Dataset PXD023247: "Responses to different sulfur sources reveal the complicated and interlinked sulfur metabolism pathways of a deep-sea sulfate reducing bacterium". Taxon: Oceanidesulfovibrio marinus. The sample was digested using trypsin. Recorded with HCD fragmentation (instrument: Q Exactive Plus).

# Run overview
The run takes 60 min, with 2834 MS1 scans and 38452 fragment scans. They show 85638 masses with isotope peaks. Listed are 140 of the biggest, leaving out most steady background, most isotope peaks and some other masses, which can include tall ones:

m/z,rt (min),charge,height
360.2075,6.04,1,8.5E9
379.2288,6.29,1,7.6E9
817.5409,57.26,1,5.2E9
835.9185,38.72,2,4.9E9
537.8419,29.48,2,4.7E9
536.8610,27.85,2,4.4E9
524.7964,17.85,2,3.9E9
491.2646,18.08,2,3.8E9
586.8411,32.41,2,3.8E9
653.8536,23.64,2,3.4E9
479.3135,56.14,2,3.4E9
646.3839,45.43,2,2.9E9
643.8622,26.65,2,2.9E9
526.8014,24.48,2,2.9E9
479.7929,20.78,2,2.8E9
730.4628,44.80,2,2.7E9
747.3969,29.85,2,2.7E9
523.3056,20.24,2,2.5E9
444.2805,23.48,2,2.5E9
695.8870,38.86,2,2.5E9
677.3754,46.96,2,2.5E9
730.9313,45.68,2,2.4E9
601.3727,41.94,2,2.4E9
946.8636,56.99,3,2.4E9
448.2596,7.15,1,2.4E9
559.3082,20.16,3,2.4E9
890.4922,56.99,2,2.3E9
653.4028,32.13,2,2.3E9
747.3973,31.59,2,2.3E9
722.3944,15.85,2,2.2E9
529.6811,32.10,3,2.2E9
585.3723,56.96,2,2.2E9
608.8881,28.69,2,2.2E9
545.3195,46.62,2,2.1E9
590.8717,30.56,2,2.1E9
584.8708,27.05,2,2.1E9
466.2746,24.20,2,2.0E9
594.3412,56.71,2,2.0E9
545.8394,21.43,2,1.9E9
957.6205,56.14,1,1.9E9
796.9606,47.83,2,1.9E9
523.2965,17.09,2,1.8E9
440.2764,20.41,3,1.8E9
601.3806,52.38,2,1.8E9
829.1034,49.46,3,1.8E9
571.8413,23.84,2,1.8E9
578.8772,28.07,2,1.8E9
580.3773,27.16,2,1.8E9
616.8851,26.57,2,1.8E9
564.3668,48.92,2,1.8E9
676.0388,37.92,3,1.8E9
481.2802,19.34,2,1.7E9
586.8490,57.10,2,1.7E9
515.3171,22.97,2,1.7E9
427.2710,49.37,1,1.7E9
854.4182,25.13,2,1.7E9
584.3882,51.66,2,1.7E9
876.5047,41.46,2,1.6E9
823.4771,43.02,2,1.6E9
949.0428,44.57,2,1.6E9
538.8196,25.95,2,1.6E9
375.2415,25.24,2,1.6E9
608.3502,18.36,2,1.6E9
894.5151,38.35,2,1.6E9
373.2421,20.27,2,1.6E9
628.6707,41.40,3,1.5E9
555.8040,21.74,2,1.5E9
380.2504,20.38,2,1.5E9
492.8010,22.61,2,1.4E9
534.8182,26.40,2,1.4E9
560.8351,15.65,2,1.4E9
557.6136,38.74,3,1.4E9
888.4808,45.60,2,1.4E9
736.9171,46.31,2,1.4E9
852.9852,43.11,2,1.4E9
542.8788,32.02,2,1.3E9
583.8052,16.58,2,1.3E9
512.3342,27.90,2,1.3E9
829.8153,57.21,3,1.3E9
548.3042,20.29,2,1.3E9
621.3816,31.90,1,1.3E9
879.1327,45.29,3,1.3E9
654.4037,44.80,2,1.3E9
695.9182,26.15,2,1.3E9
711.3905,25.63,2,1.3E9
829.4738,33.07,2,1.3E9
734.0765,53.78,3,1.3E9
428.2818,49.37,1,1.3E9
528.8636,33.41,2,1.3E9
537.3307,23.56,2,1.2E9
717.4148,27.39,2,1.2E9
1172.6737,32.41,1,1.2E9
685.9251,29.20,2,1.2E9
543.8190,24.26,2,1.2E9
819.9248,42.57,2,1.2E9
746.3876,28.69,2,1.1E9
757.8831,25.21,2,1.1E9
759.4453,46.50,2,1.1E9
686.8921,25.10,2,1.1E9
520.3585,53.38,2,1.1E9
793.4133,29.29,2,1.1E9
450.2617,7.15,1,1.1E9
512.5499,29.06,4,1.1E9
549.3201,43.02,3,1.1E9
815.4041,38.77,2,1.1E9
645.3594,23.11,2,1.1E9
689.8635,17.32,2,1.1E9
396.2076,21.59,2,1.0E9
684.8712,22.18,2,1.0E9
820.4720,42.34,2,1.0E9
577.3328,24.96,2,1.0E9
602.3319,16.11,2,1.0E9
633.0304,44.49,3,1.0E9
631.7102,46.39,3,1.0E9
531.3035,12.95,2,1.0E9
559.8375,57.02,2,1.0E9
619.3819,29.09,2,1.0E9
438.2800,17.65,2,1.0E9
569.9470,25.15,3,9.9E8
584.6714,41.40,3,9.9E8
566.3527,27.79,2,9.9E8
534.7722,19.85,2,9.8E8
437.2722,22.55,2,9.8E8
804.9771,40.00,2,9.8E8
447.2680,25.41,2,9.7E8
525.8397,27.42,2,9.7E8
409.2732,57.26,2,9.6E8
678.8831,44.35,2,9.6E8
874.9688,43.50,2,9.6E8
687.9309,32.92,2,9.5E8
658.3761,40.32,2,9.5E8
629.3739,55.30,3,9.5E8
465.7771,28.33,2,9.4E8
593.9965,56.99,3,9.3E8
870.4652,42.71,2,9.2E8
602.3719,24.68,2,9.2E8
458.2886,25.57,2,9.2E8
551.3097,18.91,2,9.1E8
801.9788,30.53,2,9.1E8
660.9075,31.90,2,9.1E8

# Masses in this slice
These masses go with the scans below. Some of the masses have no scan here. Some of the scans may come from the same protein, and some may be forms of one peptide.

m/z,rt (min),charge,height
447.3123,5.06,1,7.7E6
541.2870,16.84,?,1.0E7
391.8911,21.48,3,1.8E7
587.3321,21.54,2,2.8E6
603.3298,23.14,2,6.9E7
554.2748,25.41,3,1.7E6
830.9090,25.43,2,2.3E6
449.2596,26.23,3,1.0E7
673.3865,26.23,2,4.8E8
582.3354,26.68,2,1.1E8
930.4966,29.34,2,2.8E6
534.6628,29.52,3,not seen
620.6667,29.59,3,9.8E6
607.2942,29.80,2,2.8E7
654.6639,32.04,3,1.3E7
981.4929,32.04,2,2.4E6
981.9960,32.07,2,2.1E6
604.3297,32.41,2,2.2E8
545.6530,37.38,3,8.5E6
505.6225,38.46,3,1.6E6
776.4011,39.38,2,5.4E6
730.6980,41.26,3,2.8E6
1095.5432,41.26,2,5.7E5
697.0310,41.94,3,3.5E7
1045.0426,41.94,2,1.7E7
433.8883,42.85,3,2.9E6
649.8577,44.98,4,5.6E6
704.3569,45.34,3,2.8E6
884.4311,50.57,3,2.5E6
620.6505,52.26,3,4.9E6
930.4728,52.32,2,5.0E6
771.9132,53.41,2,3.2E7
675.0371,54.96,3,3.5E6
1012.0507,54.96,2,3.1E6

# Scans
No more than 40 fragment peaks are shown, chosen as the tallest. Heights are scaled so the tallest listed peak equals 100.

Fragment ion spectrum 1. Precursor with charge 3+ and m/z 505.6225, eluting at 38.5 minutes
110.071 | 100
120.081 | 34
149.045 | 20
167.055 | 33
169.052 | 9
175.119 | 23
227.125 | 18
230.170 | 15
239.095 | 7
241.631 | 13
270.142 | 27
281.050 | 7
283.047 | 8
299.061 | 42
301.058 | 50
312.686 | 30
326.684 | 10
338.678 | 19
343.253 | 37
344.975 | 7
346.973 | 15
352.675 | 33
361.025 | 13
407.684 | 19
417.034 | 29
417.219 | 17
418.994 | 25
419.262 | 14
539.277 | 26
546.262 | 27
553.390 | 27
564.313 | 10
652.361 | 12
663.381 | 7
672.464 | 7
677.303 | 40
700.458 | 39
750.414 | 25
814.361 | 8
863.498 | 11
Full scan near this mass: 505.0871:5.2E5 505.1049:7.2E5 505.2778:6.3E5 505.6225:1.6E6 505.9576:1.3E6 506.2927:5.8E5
Labelled peaks:
175.12	y1 +R
564.31	y4 +EFI
663.38	y5 +V
750.41	y6 +S
863.50	y7 +I
241.63	b2(2+) +[TMT6plex]-DH
539.28	b3 +G
270.14	b3(2+)
652.36	b4 +I
326.68	b4(2+)
110.07	H immonium
120.08	F immonium
230.17	whole tag
Leading candidate: [TMT6plex]-DHGIISVEFIR
Estimated probability: 0.99
Likely also present: [TMT6plex]-IPIFHMEAGNR/3 at m/z 505.28, with y4 417.22, y5 546.26, b3 553.39, y6 677.30, b4 700.46, y7 814.36

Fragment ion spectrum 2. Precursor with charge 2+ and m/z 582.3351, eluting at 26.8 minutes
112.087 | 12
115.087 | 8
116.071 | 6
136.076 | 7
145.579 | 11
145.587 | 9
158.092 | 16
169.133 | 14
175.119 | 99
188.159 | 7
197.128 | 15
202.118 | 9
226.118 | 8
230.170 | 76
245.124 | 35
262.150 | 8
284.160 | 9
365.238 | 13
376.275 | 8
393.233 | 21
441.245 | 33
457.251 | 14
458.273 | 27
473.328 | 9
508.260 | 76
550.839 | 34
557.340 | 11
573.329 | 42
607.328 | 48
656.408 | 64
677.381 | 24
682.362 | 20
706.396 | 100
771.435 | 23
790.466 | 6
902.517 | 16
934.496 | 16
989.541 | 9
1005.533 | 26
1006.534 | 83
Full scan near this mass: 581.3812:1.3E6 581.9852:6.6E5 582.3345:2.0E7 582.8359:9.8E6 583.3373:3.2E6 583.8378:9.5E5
Labelled peaks:
175.12	y1 +R
262.15	y2 +S
458.27	y4 +PV
557.34	y5 +V
656.41	y6 +V
771.44	y7 +D
393.23	b1 +[TMT6plex]-Y
508.26	b2 +D
607.33	b3 +V
706.40	b4 +V
902.52	b6 +PV
989.54	b7 +S
158.09	y1-NH3
245.12	y2-NH3
441.25	y4-NH3
365.24	a1
573.33	precursor-H2O(2+)
169.13	int VP-CO
197.13	int VP
284.16	int PVS
112.09	R-NH3 immonium
136.08	Y immonium
230.17	whole tag
Leading candidate: [TMT6plex]-YDVVPVSR
Estimated probability: 0.99

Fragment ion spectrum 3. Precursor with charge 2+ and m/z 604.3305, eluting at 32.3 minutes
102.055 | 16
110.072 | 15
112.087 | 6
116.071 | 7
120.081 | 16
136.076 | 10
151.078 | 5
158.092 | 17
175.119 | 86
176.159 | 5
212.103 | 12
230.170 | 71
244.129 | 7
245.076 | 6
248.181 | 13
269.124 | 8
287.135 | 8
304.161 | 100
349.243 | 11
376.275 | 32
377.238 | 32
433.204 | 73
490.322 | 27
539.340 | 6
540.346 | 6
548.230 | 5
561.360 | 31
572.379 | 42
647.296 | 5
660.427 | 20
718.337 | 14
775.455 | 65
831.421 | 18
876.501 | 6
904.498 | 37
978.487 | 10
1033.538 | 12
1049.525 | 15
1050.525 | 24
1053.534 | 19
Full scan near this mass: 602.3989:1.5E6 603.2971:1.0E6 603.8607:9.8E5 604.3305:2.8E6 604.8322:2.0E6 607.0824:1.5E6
Labelled peaks:
175.12	y1 +R
304.16	y2 +E
433.20	y3 +E
548.23	y4 +D
647.30	y5 +V
718.34	y6 +A
831.42	y7 +L
377.24	b1 +[TMT6plex]-F
490.32	b2 +L
561.36	b3 +A
660.43	b4 +V
775.46	b5 +D
904.50	b6 +E
1033.54	b7 +E
158.09	y1-NH3
287.14	y2-NH3
349.24	a1
876.50	a6
245.08	int DE
102.06	E immonium
112.09	R-NH3 immonium
120.08	F immonium
230.17	whole tag
Leading candidate: [TMT6plex]-FLAVDEER
Estimated probability: 0.99

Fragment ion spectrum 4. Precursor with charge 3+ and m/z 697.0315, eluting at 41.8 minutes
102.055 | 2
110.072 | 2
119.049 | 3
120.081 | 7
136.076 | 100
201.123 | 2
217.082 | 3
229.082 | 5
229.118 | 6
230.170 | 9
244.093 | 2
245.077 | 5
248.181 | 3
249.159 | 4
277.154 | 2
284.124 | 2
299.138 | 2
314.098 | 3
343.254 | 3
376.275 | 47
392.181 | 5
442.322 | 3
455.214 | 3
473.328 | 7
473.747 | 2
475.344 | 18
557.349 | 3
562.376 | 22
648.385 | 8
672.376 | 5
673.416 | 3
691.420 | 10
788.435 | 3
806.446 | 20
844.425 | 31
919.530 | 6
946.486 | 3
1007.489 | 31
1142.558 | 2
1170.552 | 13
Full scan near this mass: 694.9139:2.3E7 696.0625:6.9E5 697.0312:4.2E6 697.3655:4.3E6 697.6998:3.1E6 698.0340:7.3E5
Labelled peaks:
376.28	y1 +K[TMT6plex]
475.34	y2 +V
562.38	y3 +S
691.42	y4 +E
806.45	y5 +D
919.53	y6 +L
343.25	b1 +[TMT6plex]-I
442.32	b2 +V
557.35	b3 +D
672.38	b4 +D
844.43	b6 +GD
1007.49	b7 +Y
1170.55	b8 +Y
788.44	y5-H2O
1142.56	a8
201.12	int LD-CO
217.08	int ES
229.12	int LD
245.08	int DE
249.16	int YL-CO
277.15	int YL
392.18	int YLD
102.06	E immonium
136.08	Y immonium
230.17	whole tag
Leading candidate: [TMT6plex]-IVDDGDYYLDESVK[TMT6plex]
Estimated probability: 0.99

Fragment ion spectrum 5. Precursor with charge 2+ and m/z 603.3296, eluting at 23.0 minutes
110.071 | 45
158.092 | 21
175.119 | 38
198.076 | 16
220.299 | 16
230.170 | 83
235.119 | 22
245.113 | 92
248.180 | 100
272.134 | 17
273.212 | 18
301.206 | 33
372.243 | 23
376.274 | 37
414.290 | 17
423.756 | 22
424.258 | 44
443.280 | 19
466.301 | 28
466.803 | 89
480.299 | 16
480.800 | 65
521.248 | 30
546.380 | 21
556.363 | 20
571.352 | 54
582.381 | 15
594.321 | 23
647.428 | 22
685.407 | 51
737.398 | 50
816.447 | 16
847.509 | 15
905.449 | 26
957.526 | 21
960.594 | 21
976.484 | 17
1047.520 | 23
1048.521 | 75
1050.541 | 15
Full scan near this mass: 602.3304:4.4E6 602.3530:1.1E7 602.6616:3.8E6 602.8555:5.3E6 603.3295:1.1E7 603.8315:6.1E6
Labelled peaks:
175.12	y1 +R
521.25	y5
905.45	y9
301.21	b1 +[TMT6plex]-A
372.24	b2 +A
443.28	b3 +A
556.36	b4 +L
685.41	b5 +E
816.45	b6 +M
158.09	y1-NH3
272.13	y3-NH3
273.21	a1
594.32	precursor-H2O(2+)
230.17	whole tag
Leading candidate: [TMT6plex]-AAALEMTGGR
Estimated probability: 0.99

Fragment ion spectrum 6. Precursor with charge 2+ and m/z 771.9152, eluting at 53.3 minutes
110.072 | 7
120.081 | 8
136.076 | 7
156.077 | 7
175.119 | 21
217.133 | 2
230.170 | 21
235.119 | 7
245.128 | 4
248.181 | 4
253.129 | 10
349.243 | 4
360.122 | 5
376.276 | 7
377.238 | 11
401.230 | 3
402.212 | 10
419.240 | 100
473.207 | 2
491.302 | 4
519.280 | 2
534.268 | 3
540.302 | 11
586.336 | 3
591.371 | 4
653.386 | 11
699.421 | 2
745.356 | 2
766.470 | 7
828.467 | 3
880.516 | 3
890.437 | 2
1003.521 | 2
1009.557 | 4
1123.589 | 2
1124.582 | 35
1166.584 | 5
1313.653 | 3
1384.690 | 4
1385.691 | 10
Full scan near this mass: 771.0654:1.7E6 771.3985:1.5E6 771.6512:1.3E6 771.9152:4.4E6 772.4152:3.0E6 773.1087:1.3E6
Labelled peaks:
175.12	y1 +R
419.24	y3 +PF
534.27	y4 +D
890.44	y7 +LNE
1003.52	y8 +L
1166.58	y9 +Y
377.24	b1 +[TMT6plex]-F
540.30	b2 +Y
653.39	b3 +L
766.47	b4 +L
880.52	b5 +N
1009.56	b6 +E
1124.58	b7 +D
401.23	y3-H2O
402.21	y3-NH3
349.24	a1
217.13	int PF-CO
245.13	int PF
120.08	F immonium
136.08	Y immonium
230.17	whole tag
Leading candidate: [TMT6plex]-FYLLNEDPFR
Estimated probability: 0.99

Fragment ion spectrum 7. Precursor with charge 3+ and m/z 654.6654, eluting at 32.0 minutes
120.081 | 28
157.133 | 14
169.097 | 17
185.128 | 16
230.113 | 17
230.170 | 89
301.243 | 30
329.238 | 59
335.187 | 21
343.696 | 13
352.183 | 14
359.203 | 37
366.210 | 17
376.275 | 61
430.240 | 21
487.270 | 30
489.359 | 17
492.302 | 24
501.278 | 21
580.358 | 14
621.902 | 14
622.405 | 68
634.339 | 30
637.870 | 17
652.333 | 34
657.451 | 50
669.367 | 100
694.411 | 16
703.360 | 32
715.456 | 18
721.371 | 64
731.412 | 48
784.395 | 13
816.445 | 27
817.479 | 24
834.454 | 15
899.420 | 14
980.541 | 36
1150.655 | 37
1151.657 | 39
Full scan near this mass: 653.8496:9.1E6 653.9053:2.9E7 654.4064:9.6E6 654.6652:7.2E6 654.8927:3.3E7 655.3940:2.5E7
Labelled peaks:
359.20	y3 +PSR
430.24	y4 +A
501.28	y5 +A
669.37	y7 +PA
335.19	y7(2+)
784.40	y8 +D
899.42	y9 +D
487.27	b3 +[TMT6plex]-DAA
634.34	b4 +F
721.37	b5 +S
834.45	b6 +I
703.36	b5-H2O
816.45	b6-H2O
120.08	F immonium
230.17	whole tag
Leading candidate: [TMT6plex]-DAAFSITQDDPAAAPSR
Estimated probability: 0.99
Likely also present: [TMT6plex]-VYC[Carbamidomethyl]PALK[TMT6plex]/2 at m/z 654.89, with y1 376.28, y2 489.36, b2 492.30, b3 652.33, y4 657.45, y5 817.48, y6 980.54

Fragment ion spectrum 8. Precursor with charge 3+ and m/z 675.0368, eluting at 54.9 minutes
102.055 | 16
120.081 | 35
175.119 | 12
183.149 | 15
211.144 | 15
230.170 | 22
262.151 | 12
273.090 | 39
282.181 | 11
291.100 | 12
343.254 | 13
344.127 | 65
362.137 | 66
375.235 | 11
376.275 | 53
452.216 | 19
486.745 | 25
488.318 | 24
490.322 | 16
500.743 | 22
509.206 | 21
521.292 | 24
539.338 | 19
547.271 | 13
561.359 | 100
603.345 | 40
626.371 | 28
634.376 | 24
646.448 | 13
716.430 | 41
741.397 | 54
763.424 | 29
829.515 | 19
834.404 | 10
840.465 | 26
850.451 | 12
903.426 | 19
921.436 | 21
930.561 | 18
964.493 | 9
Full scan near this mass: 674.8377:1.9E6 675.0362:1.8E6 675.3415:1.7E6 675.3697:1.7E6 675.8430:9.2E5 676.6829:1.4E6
Labelled peaks:
175.12	y1 +R
262.15	y2 +S
375.24	y3 +L
488.32	y4 +I
603.35	y5 +D
716.43	y6 +L
829.52	y7 +L
930.56	y8 +T
521.29	b2 +[TMT6plex]-YQ
634.38	b3 +L
763.42	b4 +E
850.45	b5 +S
964.49	b6 +N
102.06	E immonium
230.17	whole tag
Leading candidate: [TMT6plex]-YQLESNETLLDILSR
Estimated probability: 0.99

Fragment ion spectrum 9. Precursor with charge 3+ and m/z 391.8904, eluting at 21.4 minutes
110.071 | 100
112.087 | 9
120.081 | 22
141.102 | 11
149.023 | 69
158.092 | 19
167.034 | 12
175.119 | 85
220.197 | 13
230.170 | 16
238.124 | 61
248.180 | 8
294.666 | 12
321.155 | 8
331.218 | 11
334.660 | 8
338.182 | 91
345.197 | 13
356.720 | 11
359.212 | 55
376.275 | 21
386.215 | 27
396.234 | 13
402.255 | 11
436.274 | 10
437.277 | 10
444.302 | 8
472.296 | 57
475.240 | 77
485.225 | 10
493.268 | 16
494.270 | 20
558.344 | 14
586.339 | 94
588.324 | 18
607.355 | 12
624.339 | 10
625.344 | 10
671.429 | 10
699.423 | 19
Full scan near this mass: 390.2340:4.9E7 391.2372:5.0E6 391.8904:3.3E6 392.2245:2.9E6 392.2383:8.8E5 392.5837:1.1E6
Labelled peaks:
175.12	y1 +R
338.18	y2 +Y
475.24	y3 +H
238.12	y3(2+)
588.32	y4 +L
294.67	y4(2+)
359.21	b1 +[TMT6plex]-E
472.30	b2 +L
586.34	b3 +N
699.42	b4 +L
158.09	y1-NH3
321.16	y2-NH3
331.22	a1
444.30	a2
558.34	a3
671.43	a4
386.22	precursor-NH3(3+)
110.07	H immonium
112.09	R-NH3 immonium
230.17	whole tag
Leading candidate: [TMT6plex]-ELNLHYR
Estimated probability: 0.99

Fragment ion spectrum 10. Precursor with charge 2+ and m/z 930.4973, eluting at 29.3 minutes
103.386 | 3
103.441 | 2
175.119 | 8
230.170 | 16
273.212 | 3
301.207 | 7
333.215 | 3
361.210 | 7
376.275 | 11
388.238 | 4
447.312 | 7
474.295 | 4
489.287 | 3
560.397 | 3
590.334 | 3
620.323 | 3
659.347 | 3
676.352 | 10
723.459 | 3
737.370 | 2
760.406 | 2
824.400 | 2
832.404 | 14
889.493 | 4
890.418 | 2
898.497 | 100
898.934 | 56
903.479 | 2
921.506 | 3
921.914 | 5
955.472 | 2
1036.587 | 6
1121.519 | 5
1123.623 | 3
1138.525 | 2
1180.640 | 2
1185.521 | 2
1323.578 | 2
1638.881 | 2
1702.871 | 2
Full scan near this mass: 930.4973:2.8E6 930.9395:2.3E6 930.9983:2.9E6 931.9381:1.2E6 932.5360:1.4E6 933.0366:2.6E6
Labelled peaks:
376.28	y1 +K[TMT6plex]
447.31	y2 +A
560.40	y3 +L
723.46	y4 +Y
1036.59	y7 +PSE
1123.62	y8 +S
301.21	b1 +[TMT6plex]-A
388.24	b2 +S
489.29	b3 +T
590.33	b4 +T
737.37	b5 +M[Oxidation]
824.40	b6 +S
760.41	b6-CH4SO
273.21	a1
898.50	precursor-CH4SO(2+)
230.17	whole tag
Leading candidate: [TMT6plex]-ASTTM[Oxidation]SPSEYLAK[TMT6plex]
Estimated probability: 0.99

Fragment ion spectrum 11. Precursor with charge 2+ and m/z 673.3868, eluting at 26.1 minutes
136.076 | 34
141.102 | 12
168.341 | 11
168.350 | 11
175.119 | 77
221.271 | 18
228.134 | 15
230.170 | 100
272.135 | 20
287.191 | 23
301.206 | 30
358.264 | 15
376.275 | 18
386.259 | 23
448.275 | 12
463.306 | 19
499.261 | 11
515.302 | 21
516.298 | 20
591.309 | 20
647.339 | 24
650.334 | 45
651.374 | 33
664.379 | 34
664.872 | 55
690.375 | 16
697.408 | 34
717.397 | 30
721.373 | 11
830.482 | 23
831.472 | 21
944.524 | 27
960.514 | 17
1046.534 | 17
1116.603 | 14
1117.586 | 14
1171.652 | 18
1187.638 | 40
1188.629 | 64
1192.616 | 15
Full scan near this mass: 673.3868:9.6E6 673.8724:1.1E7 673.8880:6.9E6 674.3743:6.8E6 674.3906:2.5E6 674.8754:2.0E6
Labelled peaks:
175.12	y1 +R
831.47	y7
960.51	y8 +E
287.19	b1 +[TMT6plex]-G
386.26	b2 +V
515.30	b3 +E
717.40	b5 +TT
830.48	b6 +I
944.52	b7 +N
1171.65	b9 +LN
272.14	y2-NH3
499.26	y4-NH3
358.26	a2
664.38	precursor-H2O(2+)
664.87	precursor-NH3(2+)
228.13	int IN
230.17	whole tag
Leading candidate: [TMT6plex]-GVETTINLNR
Estimated probability: 0.99
Likely also present: [TMT6plex]-AFSDAYSK[TMT6plex]/2 at m/z 673.87, with y1 376.28, b2 448.28, y2 463.31, b4 650.33, y4 697.41, b5 721.37, y7 1046.53

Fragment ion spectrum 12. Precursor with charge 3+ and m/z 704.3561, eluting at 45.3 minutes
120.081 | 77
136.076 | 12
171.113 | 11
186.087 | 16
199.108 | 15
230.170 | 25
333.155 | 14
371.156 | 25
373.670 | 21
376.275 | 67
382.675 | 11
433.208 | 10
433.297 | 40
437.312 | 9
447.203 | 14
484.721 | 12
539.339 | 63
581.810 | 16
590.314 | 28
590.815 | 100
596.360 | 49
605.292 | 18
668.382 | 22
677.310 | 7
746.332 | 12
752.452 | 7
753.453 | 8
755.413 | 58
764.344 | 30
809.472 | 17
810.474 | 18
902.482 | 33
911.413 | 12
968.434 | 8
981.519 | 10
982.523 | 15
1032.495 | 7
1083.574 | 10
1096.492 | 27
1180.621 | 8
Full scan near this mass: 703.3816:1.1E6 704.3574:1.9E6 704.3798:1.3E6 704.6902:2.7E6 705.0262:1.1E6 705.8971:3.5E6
Labelled peaks:
376.28	y1 +K[TMT6plex]
539.34	y2 +Y
668.38	y3 +E
755.41	y4 +S
902.48	y5 +F
677.31	b4
764.34	b5 +S
911.41	b6 +F
968.43	b7 +G
1096.49	b8 +Q
746.33	b5-H2O
1032.50	b8-CH4SO
186.09	int GQ
333.16	int FGQ
120.08	F immonium
136.08	Y immonium
230.17	whole tag
Leading candidate: [TMT6plex]-ENM[Oxidation]GSFGQLFSEYK[TMT6plex]
Estimated probability: 0.99

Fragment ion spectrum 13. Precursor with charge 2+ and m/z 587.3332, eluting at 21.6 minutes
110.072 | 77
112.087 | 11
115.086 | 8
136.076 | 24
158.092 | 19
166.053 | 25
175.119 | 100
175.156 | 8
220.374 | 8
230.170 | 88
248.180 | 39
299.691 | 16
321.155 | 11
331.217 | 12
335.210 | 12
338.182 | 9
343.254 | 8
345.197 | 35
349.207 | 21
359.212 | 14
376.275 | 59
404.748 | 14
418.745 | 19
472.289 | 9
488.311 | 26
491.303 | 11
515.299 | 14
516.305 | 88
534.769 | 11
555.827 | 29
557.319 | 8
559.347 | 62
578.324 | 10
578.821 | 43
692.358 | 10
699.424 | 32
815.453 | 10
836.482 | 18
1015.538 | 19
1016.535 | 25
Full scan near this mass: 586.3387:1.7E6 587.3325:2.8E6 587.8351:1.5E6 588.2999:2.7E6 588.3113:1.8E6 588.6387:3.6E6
Same neutral mass as scan 9, at another charge and at about the same time. The peaks in common include that scan's b1, b4, y1 and y2.
Labelled peaks:
175.12	y1 +R
338.18	y2 +Y
815.45	y6
359.21	b1 +[TMT6plex]-E
699.42	b4 +LNL
836.48	b5 +H
418.75	b5(2+)
158.09	y1-NH3
321.16	y2-NH3
331.22	a1
578.32	precursor-H2O(2+)
578.82	precursor-NH3(2+)
110.07	H immonium
112.09	R-NH3 immonium
136.08	Y immonium
230.17	whole tag
Leading candidate: [TMT6plex]-ELNLHYR
Estimated probability: 0.95

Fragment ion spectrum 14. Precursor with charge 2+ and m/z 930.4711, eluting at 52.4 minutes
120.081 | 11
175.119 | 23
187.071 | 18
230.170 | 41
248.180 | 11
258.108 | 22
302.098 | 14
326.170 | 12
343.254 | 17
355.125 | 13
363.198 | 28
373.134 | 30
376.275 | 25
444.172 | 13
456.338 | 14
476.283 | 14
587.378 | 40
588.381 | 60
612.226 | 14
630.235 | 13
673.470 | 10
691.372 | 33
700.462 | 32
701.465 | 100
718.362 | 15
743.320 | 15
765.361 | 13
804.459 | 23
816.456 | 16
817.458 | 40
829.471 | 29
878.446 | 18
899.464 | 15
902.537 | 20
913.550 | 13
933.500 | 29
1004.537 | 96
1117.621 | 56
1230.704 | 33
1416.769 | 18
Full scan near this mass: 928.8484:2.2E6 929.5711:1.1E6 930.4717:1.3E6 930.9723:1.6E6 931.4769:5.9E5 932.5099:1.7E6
Labelled peaks:
175.12	y1 +R
363.20	y3 +ST
476.28	y4 +I
691.37	y6 +SQ
804.46	y7 +L
933.50	y8 +E
1004.54	y9 +A
1117.62	y10 +I
1230.70	y11 +L
1416.77	y13 +GE
258.11	b3 +AGE
373.13	b4 +D
444.17	b5 +A
630.24	b7 +GE
743.32	b8 +L
355.13	b4-H2O
612.23	b7-H2O
187.07	int GE
302.10	int GED
Leading candidate: AGEDAGELIAELSQISTR
Estimated probability: 0.99

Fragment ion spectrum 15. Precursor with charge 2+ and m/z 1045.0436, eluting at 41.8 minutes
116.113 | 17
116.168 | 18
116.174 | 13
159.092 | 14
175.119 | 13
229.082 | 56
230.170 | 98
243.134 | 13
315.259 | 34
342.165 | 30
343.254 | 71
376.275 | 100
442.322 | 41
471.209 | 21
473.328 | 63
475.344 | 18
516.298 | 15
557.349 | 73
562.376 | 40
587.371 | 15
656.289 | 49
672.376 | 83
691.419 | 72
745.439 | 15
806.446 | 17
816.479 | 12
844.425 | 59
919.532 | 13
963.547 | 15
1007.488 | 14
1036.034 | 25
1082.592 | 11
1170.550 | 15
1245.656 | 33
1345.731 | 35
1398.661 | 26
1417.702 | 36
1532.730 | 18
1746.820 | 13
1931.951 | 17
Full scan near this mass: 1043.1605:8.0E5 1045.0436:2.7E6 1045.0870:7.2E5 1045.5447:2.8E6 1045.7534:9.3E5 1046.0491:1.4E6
Same neutral mass as scan 4, in a different charge state and at about the same time. Recurring here: that scan's b7, b8, y1, y2, y3, y4, y5 and y6.
Labelled peaks:
376.28	y1 +K[TMT6plex]
475.34	y2 +V
562.38	y3 +S
691.42	y4 +E
806.45	y5 +D
919.53	y6 +L
1082.59	y7 +Y
1245.66	y8 +Y
1417.70	y10 +GD
1532.73	y11 +D
1746.82	y13 +VD
343.25	b1 +[TMT6plex]-I
442.32	b2 +V
557.35	b3 +D
672.38	b4 +D
844.43	b6 +GD
1007.49	b7 +Y
1170.55	b8 +Y
1398.66	b10 +LD
315.26	a1
1036.03	precursor-H2O(2+)
230.17	whole tag
Leading candidate: [TMT6plex]-IVDDGDYYLDESVK[TMT6plex]
Estimated probability: 0.99

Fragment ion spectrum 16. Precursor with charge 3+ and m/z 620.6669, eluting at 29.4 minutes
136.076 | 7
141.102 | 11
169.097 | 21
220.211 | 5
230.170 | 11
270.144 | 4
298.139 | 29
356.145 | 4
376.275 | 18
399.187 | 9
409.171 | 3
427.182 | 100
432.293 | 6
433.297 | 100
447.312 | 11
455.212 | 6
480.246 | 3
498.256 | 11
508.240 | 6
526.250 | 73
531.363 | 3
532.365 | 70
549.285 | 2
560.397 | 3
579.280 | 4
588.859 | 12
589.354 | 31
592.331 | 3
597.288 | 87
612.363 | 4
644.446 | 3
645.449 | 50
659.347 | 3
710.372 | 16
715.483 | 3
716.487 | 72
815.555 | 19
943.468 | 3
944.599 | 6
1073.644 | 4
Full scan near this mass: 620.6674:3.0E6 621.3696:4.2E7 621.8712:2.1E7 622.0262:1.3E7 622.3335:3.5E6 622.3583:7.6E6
Labelled peaks:
376.28	y1 +K[TMT6plex]
447.31	y2 +A
560.40	y3 +L
136.08	Y immonium
230.17	whole tag
Leading candidate: [TMT6plex]-GGAERC[Carbamidomethyl]YNYLAK[TMT6plex]
Estimated probability: 0.60

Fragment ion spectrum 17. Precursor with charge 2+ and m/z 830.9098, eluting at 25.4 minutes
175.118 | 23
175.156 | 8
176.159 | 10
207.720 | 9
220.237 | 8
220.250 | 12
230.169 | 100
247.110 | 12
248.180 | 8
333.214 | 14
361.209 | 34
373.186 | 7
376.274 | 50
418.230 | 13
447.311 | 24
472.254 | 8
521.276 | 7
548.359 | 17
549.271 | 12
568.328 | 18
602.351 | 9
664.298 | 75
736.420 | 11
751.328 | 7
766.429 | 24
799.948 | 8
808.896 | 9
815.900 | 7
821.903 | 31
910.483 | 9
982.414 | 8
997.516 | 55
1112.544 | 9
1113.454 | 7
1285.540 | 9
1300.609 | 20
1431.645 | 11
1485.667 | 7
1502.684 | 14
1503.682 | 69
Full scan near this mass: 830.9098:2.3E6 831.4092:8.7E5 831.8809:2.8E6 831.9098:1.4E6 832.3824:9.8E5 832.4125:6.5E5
Labelled peaks:
376.27	y1 +K[TMT6plex]
447.31	y2 +A
548.36	y3 +T
736.42	y5 +GM
910.48	y7 +SS
997.52	y8 +S
1112.54	y9 +D
1300.61	y11 +GM
361.21	b1 +[TMT6plex]-M
418.23	b2 +G
549.27	b3 +M
664.30	b4 +D
751.33	b5 +S
982.41	b8 +SSG
1113.45	b9 +M
1285.54	b11 +TA
333.21	a1
521.28	a3
821.90	precursor-H2O(2+)
230.17	whole tag
Leading candidate: [TMT6plex]-MGMDSSSGMTAK[TMT6plex]
Estimated probability: 0.99

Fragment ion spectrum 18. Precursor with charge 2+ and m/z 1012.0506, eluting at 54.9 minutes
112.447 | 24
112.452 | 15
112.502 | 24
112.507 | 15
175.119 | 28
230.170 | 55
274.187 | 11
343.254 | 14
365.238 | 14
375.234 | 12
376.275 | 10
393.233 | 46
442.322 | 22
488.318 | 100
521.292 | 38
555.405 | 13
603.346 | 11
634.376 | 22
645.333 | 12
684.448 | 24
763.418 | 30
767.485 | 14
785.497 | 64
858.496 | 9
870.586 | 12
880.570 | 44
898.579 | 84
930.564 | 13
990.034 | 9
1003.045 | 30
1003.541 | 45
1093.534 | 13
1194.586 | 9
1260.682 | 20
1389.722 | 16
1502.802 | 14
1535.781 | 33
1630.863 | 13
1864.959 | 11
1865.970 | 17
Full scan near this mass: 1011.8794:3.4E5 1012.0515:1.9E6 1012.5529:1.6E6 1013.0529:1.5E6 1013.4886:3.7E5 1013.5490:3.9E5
Same neutral mass as scan 8, in a different charge state and at about the same time. Recurring here: that scan's b2, b3, b4, y1, y3, y4, y5 and y8.
Labelled peaks:
175.12	y1 +R
375.23	y3 +LS
488.32	y4 +I
603.35	y5 +D
930.56	y8 +TLL
1260.68	y11 +SNE
1389.72	y12 +E
1502.80	y13 +L
1630.86	y14 +Q
393.23	b1 +[TMT6plex]-Y
521.29	b2 +Q
634.38	b3 +L
763.42	b4 +E
1093.53	b7 +SNE
1194.59	b8 +T
1535.78	b11 +LLD
365.24	a1
1003.05	precursor-H2O(2+)
1003.54	precursor-NH3(2+)
230.17	whole tag
Leading candidate: [TMT6plex]-YQLESNETLLDILSR
Estimated probability: 0.99

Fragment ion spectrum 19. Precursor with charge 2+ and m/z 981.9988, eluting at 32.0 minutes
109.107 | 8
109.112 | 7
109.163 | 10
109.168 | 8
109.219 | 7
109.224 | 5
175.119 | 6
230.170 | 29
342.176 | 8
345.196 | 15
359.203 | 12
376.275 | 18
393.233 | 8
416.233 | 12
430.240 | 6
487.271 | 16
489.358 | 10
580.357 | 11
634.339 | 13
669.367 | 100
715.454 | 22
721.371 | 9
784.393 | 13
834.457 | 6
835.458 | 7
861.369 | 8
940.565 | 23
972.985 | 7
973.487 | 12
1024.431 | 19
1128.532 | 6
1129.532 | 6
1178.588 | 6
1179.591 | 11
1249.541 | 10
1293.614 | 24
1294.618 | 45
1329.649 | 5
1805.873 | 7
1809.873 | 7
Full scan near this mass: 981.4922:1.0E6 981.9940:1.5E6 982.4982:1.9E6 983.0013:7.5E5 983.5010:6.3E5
Labelled peaks:
175.12	y1 +R
359.20	y3 +PS
430.24	y4 +A
669.37	y7 +PAA
784.39	y8 +D
1128.53	y11 +TQD
345.20	b1 +[TMT6plex]-D
416.23	b2 +A
487.27	b3 +A
634.34	b4 +F
721.37	b5 +S
834.46	b6 +I
1178.59	b9 +TQD
1293.61	b10 +D
342.18	y3-NH3
972.99	precursor-NH3(2+)
230.17	whole tag
835.46	b6+i
973.49	precursor-NH3(2+)+i
1129.53	y11+i
1179.59	b9+i
1294.62	b10+i
Leading candidate: [TMT6plex]-DAAFSITQDDPAAAPSR isolated at M+1
Estimated probability: 0.99

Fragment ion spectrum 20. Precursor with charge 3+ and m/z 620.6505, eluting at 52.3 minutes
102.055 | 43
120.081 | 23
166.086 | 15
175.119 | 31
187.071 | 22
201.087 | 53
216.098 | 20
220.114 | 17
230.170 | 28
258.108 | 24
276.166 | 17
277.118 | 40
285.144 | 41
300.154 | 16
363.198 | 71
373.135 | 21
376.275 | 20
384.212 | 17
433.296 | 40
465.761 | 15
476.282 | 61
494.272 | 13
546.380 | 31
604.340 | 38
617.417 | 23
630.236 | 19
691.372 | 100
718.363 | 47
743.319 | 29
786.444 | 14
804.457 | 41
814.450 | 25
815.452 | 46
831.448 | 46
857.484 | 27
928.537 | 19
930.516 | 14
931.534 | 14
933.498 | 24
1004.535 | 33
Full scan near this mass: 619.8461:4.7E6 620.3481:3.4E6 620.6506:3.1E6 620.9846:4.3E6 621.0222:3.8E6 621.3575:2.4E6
The same neutral mass as scan 14, in a different charge state and at about the same time. Shared peaks include that scan's b8, y1, y3, y4, y6, y7, y8 and y9.
Labelled peaks:
175.12	y1 +R
276.17	y2 +T
363.20	y3 +S
476.28	y4 +I
604.34	y5 +Q
691.37	y6 +S
804.46	y7 +L
933.50	y8 +E
1004.54	y9 +A
258.11	b3 +AGE
373.14	b4 +D
630.24	b7 +AGE
743.32	b8 +L
786.44	y7-H2O
187.07	int GE
201.09	int AE
216.10	int SQ
300.15	int GEL
102.06	E immonium
Leading candidate: AGEDAGELIAELSQISTR
Estimated probability: 0.99

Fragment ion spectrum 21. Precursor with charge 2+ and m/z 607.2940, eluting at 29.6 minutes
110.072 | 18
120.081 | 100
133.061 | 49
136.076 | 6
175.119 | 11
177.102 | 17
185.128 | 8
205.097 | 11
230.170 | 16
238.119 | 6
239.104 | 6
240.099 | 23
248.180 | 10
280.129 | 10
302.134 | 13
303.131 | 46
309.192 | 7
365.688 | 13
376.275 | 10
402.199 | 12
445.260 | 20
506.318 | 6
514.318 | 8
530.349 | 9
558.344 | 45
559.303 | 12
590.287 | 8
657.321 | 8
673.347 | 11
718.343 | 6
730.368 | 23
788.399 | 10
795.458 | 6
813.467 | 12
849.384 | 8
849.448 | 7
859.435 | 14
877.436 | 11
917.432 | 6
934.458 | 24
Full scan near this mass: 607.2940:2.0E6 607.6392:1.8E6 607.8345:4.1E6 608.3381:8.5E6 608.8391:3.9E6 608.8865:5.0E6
Labelled peaks:
133.06	y1 +N
280.13	y2 +F
559.30	b4
673.35	b5 +N
730.37	b6 +G
877.44	b7 +F
934.46	b8 +G
917.43	b8-NH3
177.10	int GF-CO
205.10	int GF
120.08	F immonium
230.17	whole tag
Leading candidate: [TMT6plex]-GNSANGFGFN
Estimated probability: 0.99

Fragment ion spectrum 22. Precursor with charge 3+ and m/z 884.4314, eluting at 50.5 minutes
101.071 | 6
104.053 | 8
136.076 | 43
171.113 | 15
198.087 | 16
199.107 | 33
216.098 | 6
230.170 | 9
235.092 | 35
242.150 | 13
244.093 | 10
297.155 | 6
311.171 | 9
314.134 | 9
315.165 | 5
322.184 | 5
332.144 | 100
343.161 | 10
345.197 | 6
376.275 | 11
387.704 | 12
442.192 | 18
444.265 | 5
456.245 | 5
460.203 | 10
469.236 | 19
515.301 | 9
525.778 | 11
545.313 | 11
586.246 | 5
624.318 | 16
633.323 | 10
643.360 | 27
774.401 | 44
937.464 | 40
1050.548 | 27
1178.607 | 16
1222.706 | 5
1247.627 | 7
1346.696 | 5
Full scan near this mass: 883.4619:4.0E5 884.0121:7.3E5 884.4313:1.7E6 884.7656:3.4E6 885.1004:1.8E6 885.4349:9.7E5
Labelled peaks:
235.09	y2 +TD
332.14	y3 +P
460.20	y4 +Q
345.20	b1 +[TMT6plex]-D
444.27	b2 +V
515.30	b3 +A
643.36	b4 +Q
774.40	b5 +M
937.46	b6 +Y
1050.55	b7 +L
1178.61	b8 +Q
314.13	y3-H2O
442.19	y4-H2O
1247.63	b9-H2O
1346.70	b10-H2O
171.11	int VA
198.09	int QS-H2O
199.11	int PT
216.10	int QS
242.15	int LQ
244.09	int GDA
297.16	int QSV-H2O
315.17	int QSV
343.16	int N[Deamidated]GAV
101.07	Q immonium
104.05	M immonium
136.08	Y immonium
230.17	whole tag
Leading candidate: [TMT6plex]-DVAQMYLQSVEGDAN[Deamidated]GAVIQPTD
Estimated probability: 0.85

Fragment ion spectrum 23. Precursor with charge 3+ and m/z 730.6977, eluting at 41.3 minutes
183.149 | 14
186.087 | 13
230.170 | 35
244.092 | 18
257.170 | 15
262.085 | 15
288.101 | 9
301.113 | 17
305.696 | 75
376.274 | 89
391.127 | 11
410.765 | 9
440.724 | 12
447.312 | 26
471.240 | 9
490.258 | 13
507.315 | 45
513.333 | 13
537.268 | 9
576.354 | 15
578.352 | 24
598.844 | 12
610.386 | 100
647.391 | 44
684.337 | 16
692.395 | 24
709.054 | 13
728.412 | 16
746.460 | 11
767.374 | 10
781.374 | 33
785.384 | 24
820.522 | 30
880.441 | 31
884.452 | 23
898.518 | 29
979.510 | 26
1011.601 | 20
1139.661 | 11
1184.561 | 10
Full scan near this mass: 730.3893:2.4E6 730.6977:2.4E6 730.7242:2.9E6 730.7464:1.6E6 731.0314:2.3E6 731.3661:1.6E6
Labelled peaks:
376.27	y1 +K[TMT6plex]
507.32	y2 +M
578.35	y3 +A
692.40	y4 +N
537.27	b2 +[TMT6plex]-C[Carbamidomethyl]F
684.34	b3 +F
785.38	b4 +T
884.45	b5 +V
1184.56	b9
767.37	b4-H2O
186.09	int GGA
244.09	int GAD
301.11	int DAN
230.17	whole tag
Leading candidate: [TMT6plex]-C[Carbamidomethyl]FFTVGGADANENAMK[TMT6plex]
Estimated probability: 0.99
Likely also present: [TMT6plex]-MSAFDVVM[Oxidation]NEPIPHK[TMT6plex]/3 at m/z 730.39, with y2 513.33, y3 610.39, b5 781.37, y5 820.52, b6 880.44, b7 979.51

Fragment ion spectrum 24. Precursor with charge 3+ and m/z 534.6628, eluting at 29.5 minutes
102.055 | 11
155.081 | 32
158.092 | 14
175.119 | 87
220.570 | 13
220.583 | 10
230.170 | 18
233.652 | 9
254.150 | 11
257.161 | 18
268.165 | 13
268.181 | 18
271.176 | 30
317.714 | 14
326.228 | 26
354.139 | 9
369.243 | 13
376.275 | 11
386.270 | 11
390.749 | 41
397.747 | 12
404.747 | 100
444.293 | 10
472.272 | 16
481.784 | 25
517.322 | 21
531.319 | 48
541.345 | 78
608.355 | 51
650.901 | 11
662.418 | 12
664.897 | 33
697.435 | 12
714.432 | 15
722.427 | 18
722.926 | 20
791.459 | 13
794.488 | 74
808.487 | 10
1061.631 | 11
Labelled peaks:
175.12	y1 +R
444.29	y4 +GIV
541.35	y5 +P
271.18	y5(2+)
697.44	y7 +GV
794.49	y8 +P
397.75	y8(2+)
386.27	b1 +[TMT6plex]-R
808.49	b5
404.75	b5(2+)
481.78	b7(2+) +PG
1061.63	b8 +V
531.32	b8(2+)
608.36	b10(2+) +PG
664.90	b11(2+) +I
714.43	b12(2+) +V
158.09	y1-NH3
257.16	y2-NH3
233.65	b2-NH3(2+)
662.42	b4-NH3
791.46	b5-NH3
155.08	int PG
254.15	int PGV
268.17	int PGI
102.06	E immonium
230.17	whole tag
Leading candidate: [TMT6plex]-RPPVEPGVPGIVR
Estimated probability: 0.99

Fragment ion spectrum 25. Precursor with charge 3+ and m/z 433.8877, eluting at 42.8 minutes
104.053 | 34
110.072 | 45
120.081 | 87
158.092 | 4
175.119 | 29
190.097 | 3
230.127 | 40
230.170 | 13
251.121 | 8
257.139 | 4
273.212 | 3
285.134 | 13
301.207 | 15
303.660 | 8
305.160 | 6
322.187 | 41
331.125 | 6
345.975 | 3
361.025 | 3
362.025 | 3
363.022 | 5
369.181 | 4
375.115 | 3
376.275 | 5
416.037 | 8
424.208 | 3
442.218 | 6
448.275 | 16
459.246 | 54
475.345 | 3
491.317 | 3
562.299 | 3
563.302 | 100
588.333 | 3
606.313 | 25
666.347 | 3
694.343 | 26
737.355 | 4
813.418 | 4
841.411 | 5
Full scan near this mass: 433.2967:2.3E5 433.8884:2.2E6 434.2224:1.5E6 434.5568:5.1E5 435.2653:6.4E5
Labelled peaks:
175.12	y1 +R
322.19	y2 +F
459.25	y3 +H
230.13	y3(2+)
606.31	y4 +F
303.66	y4(2+)
737.36	y5 +M
369.18	y5(2+)
301.21	b1 +[TMT6plex]-A
448.28	b2 +F
563.30	b3 +D
694.34	b4 +M
841.41	b5 +F
158.09	y1-NH3
305.16	y2-NH3
442.22	y3-NH3
273.21	a1
666.35	a4
813.42	a5
257.14	int FH-CO
285.13	int FH
104.05	M immonium
110.07	H immonium
120.08	F immonium
230.17	whole tag
Leading candidate: [TMT6plex]-AFDMFHFR
Estimated probability: 0.99

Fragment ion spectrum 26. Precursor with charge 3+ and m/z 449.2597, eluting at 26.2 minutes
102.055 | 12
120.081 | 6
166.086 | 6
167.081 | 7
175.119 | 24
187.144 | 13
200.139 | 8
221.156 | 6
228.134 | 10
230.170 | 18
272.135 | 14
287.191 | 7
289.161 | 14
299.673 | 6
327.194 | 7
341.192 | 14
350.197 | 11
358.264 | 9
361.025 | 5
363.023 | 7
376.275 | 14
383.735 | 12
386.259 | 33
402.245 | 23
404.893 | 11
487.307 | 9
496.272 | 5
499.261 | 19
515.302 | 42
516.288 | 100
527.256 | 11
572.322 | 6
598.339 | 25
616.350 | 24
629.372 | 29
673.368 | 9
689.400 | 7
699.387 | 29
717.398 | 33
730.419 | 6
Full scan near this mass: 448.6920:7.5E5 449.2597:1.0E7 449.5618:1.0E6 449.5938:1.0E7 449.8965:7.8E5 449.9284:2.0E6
The same neutral mass as scan 11, in a different charge state and at about the same time. Recurring here: that scan's b1, b2, b3, b5 and y1.
Labelled peaks:
175.12	y1 +R
289.16	y2 +N
402.25	y3 +L
516.29	y4 +N
629.37	y5 +I
730.42	y6 +T
287.19	b1 +[TMT6plex]-G
386.26	b2 +V
515.30	b3 +E
616.35	b4 +T
717.40	b5 +T
272.14	y2-NH3
499.26	y4-NH3
598.34	b4-H2O
699.39	b5-H2O
358.26	a2
487.31	a3
689.40	a5
200.14	int IN-CO
228.13	int IN
102.06	E immonium
230.17	whole tag
Leading candidate: [TMT6plex]-GVETTINLNR
Estimated probability: 0.99

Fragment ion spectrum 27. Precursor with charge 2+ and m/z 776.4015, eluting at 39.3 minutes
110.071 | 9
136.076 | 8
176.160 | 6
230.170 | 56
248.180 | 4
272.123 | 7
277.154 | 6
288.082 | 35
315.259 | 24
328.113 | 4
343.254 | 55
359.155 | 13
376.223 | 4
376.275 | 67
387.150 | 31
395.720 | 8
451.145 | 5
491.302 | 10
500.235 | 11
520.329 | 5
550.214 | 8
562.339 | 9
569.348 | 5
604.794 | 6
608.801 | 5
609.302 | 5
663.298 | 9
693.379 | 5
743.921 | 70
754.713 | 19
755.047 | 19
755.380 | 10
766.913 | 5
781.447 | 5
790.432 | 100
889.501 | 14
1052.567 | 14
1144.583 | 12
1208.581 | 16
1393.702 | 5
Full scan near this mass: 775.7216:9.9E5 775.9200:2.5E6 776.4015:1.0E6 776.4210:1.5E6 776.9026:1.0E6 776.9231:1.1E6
Labelled peaks:
376.28	y1 +K[TMT6plex]
491.30	y2 +D
562.34	y3 +A
693.38	y4 +M
790.43	y5 +P
889.50	y6 +V
1052.57	y7 +Y
288.08	b3 +DGD
387.15	b4 +V
500.24	b5 +I
663.30	b6 +Y
359.16	a4
272.12	int GDV
277.15	int IY
376.22	int VIY
136.08	Y immonium
230.17	whole tag
Leading candidate: DGDVIYVPMADK[TMT6plex]
Estimated probability: 0.99

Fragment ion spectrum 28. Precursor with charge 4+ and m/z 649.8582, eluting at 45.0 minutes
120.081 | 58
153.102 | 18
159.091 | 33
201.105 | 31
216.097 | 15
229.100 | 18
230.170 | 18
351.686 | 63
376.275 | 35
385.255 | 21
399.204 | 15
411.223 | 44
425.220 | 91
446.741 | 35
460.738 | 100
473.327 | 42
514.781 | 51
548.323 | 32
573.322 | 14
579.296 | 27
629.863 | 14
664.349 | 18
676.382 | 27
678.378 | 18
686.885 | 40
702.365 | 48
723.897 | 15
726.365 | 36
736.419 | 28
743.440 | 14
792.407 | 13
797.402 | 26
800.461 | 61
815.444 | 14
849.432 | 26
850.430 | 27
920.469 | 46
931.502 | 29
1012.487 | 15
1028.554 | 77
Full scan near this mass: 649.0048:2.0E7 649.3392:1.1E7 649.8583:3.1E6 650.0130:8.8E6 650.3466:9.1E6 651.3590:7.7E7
Labelled peaks:
376.28	y1 +K[TMT6plex]
473.33	y2 +P
573.32	y8(2+)
629.86	y9(2+) +L
686.89	y10(2+) +N
736.42	y11(2+) +V
579.30	b3 +[TMT6plex]-YAD
726.37	b4 +F
797.40	b5 +A
1012.49	b7 +SQ
678.38	y10-NH3(2+)
120.08	F immonium
230.17	whole tag
Leading candidate: [TMT6plex]-YADFASQLVNLNLGHNHPK[TMT6plex]
Estimated probability: 0.99
Likely also present: [TMT6plex]-FTDAWLSM[Oxidation]AGAGDK[TMT6plex]/3 at m/z 648.67, with y3 548.32, b4 664.35, y5 676.38, b5 850.43

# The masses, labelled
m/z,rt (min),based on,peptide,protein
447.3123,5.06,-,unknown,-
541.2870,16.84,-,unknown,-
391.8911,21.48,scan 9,[TMT6plex]-ELNLHYR,serS
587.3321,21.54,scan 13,[TMT6plex]-ELNLHYR,serS
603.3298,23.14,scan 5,[TMT6plex]-AAALEMTGGR,Short chain dehydrogenase (A0ABX6NDD9)
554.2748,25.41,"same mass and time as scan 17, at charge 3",[TMT6plex]-MGMDSSSGMTAK[TMT6plex],Short chain dehydrogenase (A0ABX6NDD9)
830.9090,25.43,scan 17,[TMT6plex]-MGMDSSSGMTAK[TMT6plex],Short chain dehydrogenase (A0ABX6NDD9)
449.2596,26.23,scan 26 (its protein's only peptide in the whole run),[TMT6plex]-GVETTINLNR,Nucleotide-binding protein DQK91_17750 (A0A6P1ZDF2) (rests on one peptide)
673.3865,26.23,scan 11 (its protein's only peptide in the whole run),[TMT6plex]-GVETTINLNR,Nucleotide-binding protein DQK91_17750 (A0A6P1ZDF2) (rests on one peptide)
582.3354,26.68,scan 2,[TMT6plex]-YDVVPVSR,Short chain dehydrogenase (A0ABX6NDD9)
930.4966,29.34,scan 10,[TMT6plex]-ASTTM[Oxidation]SPSEYLAK[TMT6plex],Polysaccharide export outer membrane protein (A0ABX6NK97)
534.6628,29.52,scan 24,[TMT6plex]-RPPVEPGVPGIVR,Taurine--pyruvate aminotransferase (A0A6P1ZJ40)
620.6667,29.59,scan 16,[TMT6plex]-GGAERC[Carbamidomethyl]YNYLAK[TMT6plex] (uncertain),-
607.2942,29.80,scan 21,[TMT6plex]-GNSANGFGFN,Porin family protein (A0A6P1ZGC4)
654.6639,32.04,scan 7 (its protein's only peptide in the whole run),[TMT6plex]-DAAFSITQDDPAAAPSR,Phosphate/phosphite/phosphonate ABC transporter substrate-binding protein (A0ABX6NFL9) (rests on one peptide)
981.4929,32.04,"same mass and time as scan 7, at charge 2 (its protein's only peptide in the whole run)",[TMT6plex]-DAAFSITQDDPAAAPSR,Phosphate/phosphite/phosphonate ABC transporter substrate-binding protein (A0ABX6NFL9) (rests on one peptide)
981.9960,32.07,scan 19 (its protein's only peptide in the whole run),[TMT6plex]-DAAFSITQDDPAAAPSR isolated at M+1,Phosphate/phosphite/phosphonate ABC transporter substrate-binding protein (A0ABX6NFL9) (rests on one peptide)
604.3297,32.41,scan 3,[TMT6plex]-FLAVDEER,serS
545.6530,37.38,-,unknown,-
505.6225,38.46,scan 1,[TMT6plex]-DHGIISVEFIR,"Histidine kinase-, DNA gyrase B-, and HSP90-like ATPase (A0ABX6NH80)"
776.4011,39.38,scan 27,DGDVIYVPMADK[TMT6plex],Polysaccharide export outer membrane protein (A0ABX6NK97)
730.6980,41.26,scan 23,[TMT6plex]-C[Carbamidomethyl]FFTVGGADANENAMK[TMT6plex],Taurine--pyruvate aminotransferase (A0A6P1ZJ40)
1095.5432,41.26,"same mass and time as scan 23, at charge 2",[TMT6plex]-C[Carbamidomethyl]FFTVGGADANENAMK[TMT6plex],Taurine--pyruvate aminotransferase (A0A6P1ZJ40)
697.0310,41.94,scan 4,[TMT6plex]-IVDDGDYYLDESVK[TMT6plex],"Histidine kinase-, DNA gyrase B-, and HSP90-like ATPase (A0ABX6NH80)"
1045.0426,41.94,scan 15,[TMT6plex]-IVDDGDYYLDESVK[TMT6plex],"Histidine kinase-, DNA gyrase B-, and HSP90-like ATPase (A0ABX6NH80)"
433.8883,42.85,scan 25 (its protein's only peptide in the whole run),[TMT6plex]-AFDMFHFR,Uncharacterized protein (A0ABX6NIV6) (rests on one peptide)
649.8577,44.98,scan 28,[TMT6plex]-YADFASQLVNLNLGHNHPK[TMT6plex],Taurine--pyruvate aminotransferase (A0A6P1ZJ40)
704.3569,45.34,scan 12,[TMT6plex]-ENM[Oxidation]GSFGQLFSEYK[TMT6plex],"Histidine kinase-, DNA gyrase B-, and HSP90-like ATPase (A0ABX6NH80)"
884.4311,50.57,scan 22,[TMT6plex]-DVAQMYLQSVEGDAN[Deamidated]GAVIQPTD,Short chain dehydrogenase (A0ABX6NDD9)
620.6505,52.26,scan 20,AGEDAGELIAELSQISTR,serS
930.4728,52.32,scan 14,AGEDAGELIAELSQISTR,serS
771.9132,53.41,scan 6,[TMT6plex]-FYLLNEDPFR,Porin family protein (A0A6P1ZGC4)
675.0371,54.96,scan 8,[TMT6plex]-YQLESNETLLDILSR,Polysaccharide export outer membrane protein (A0ABX6NK97)
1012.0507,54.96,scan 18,[TMT6plex]-YQLESNETLLDILSR,Polysaccharide export outer membrane protein (A0ABX6NK97)

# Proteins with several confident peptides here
- Scans 1, 4, 12 and 15: 3 peptides of Histidine kinase-, DNA gyrase B-, and HSP90-like ATPase (E8L03_11390, A0ABX6NH80). These scans cover residues 48-58, 83-96 and 203-216 of its 656 residues.
- Scans 2, 5, 17 and 22: 4 peptides of Short chain dehydrogenase (E8L03_02285, A0ABX6NDD9). These scans cover residues 26-33, 139-148 and 165-199 of its 199 residues.
- Scans 3, 9, 13, 14 and 20: 3 peptides of Serine--tRNA ligase (serS, A0A6P1ZL60). These scans cover residues 31-38, 65-82 and 312-318 of its 427 residues.
- Scans 6 and 21: 2 peptides of Porin family protein (DQK91_12955, A0A6P1ZGC4). These scans cover residues 88-97 and 102-111 of its 183 residues.
- Scans 8, 10, 18 and 27: 3 peptides of Polysaccharide export outer membrane protein (E8L03_20180, A0ABX6NK97). These scans cover residues 83-95, 197-211 and 265-276 of its 360 residues.
- Scans 23, 24 and 28: 3 peptides of Taurine--pyruvate aminotransferase (DQK91_07535, A0A6P1ZJ40). These scans cover residues 47-65, 107-122 and 156-168 of its 445 residues.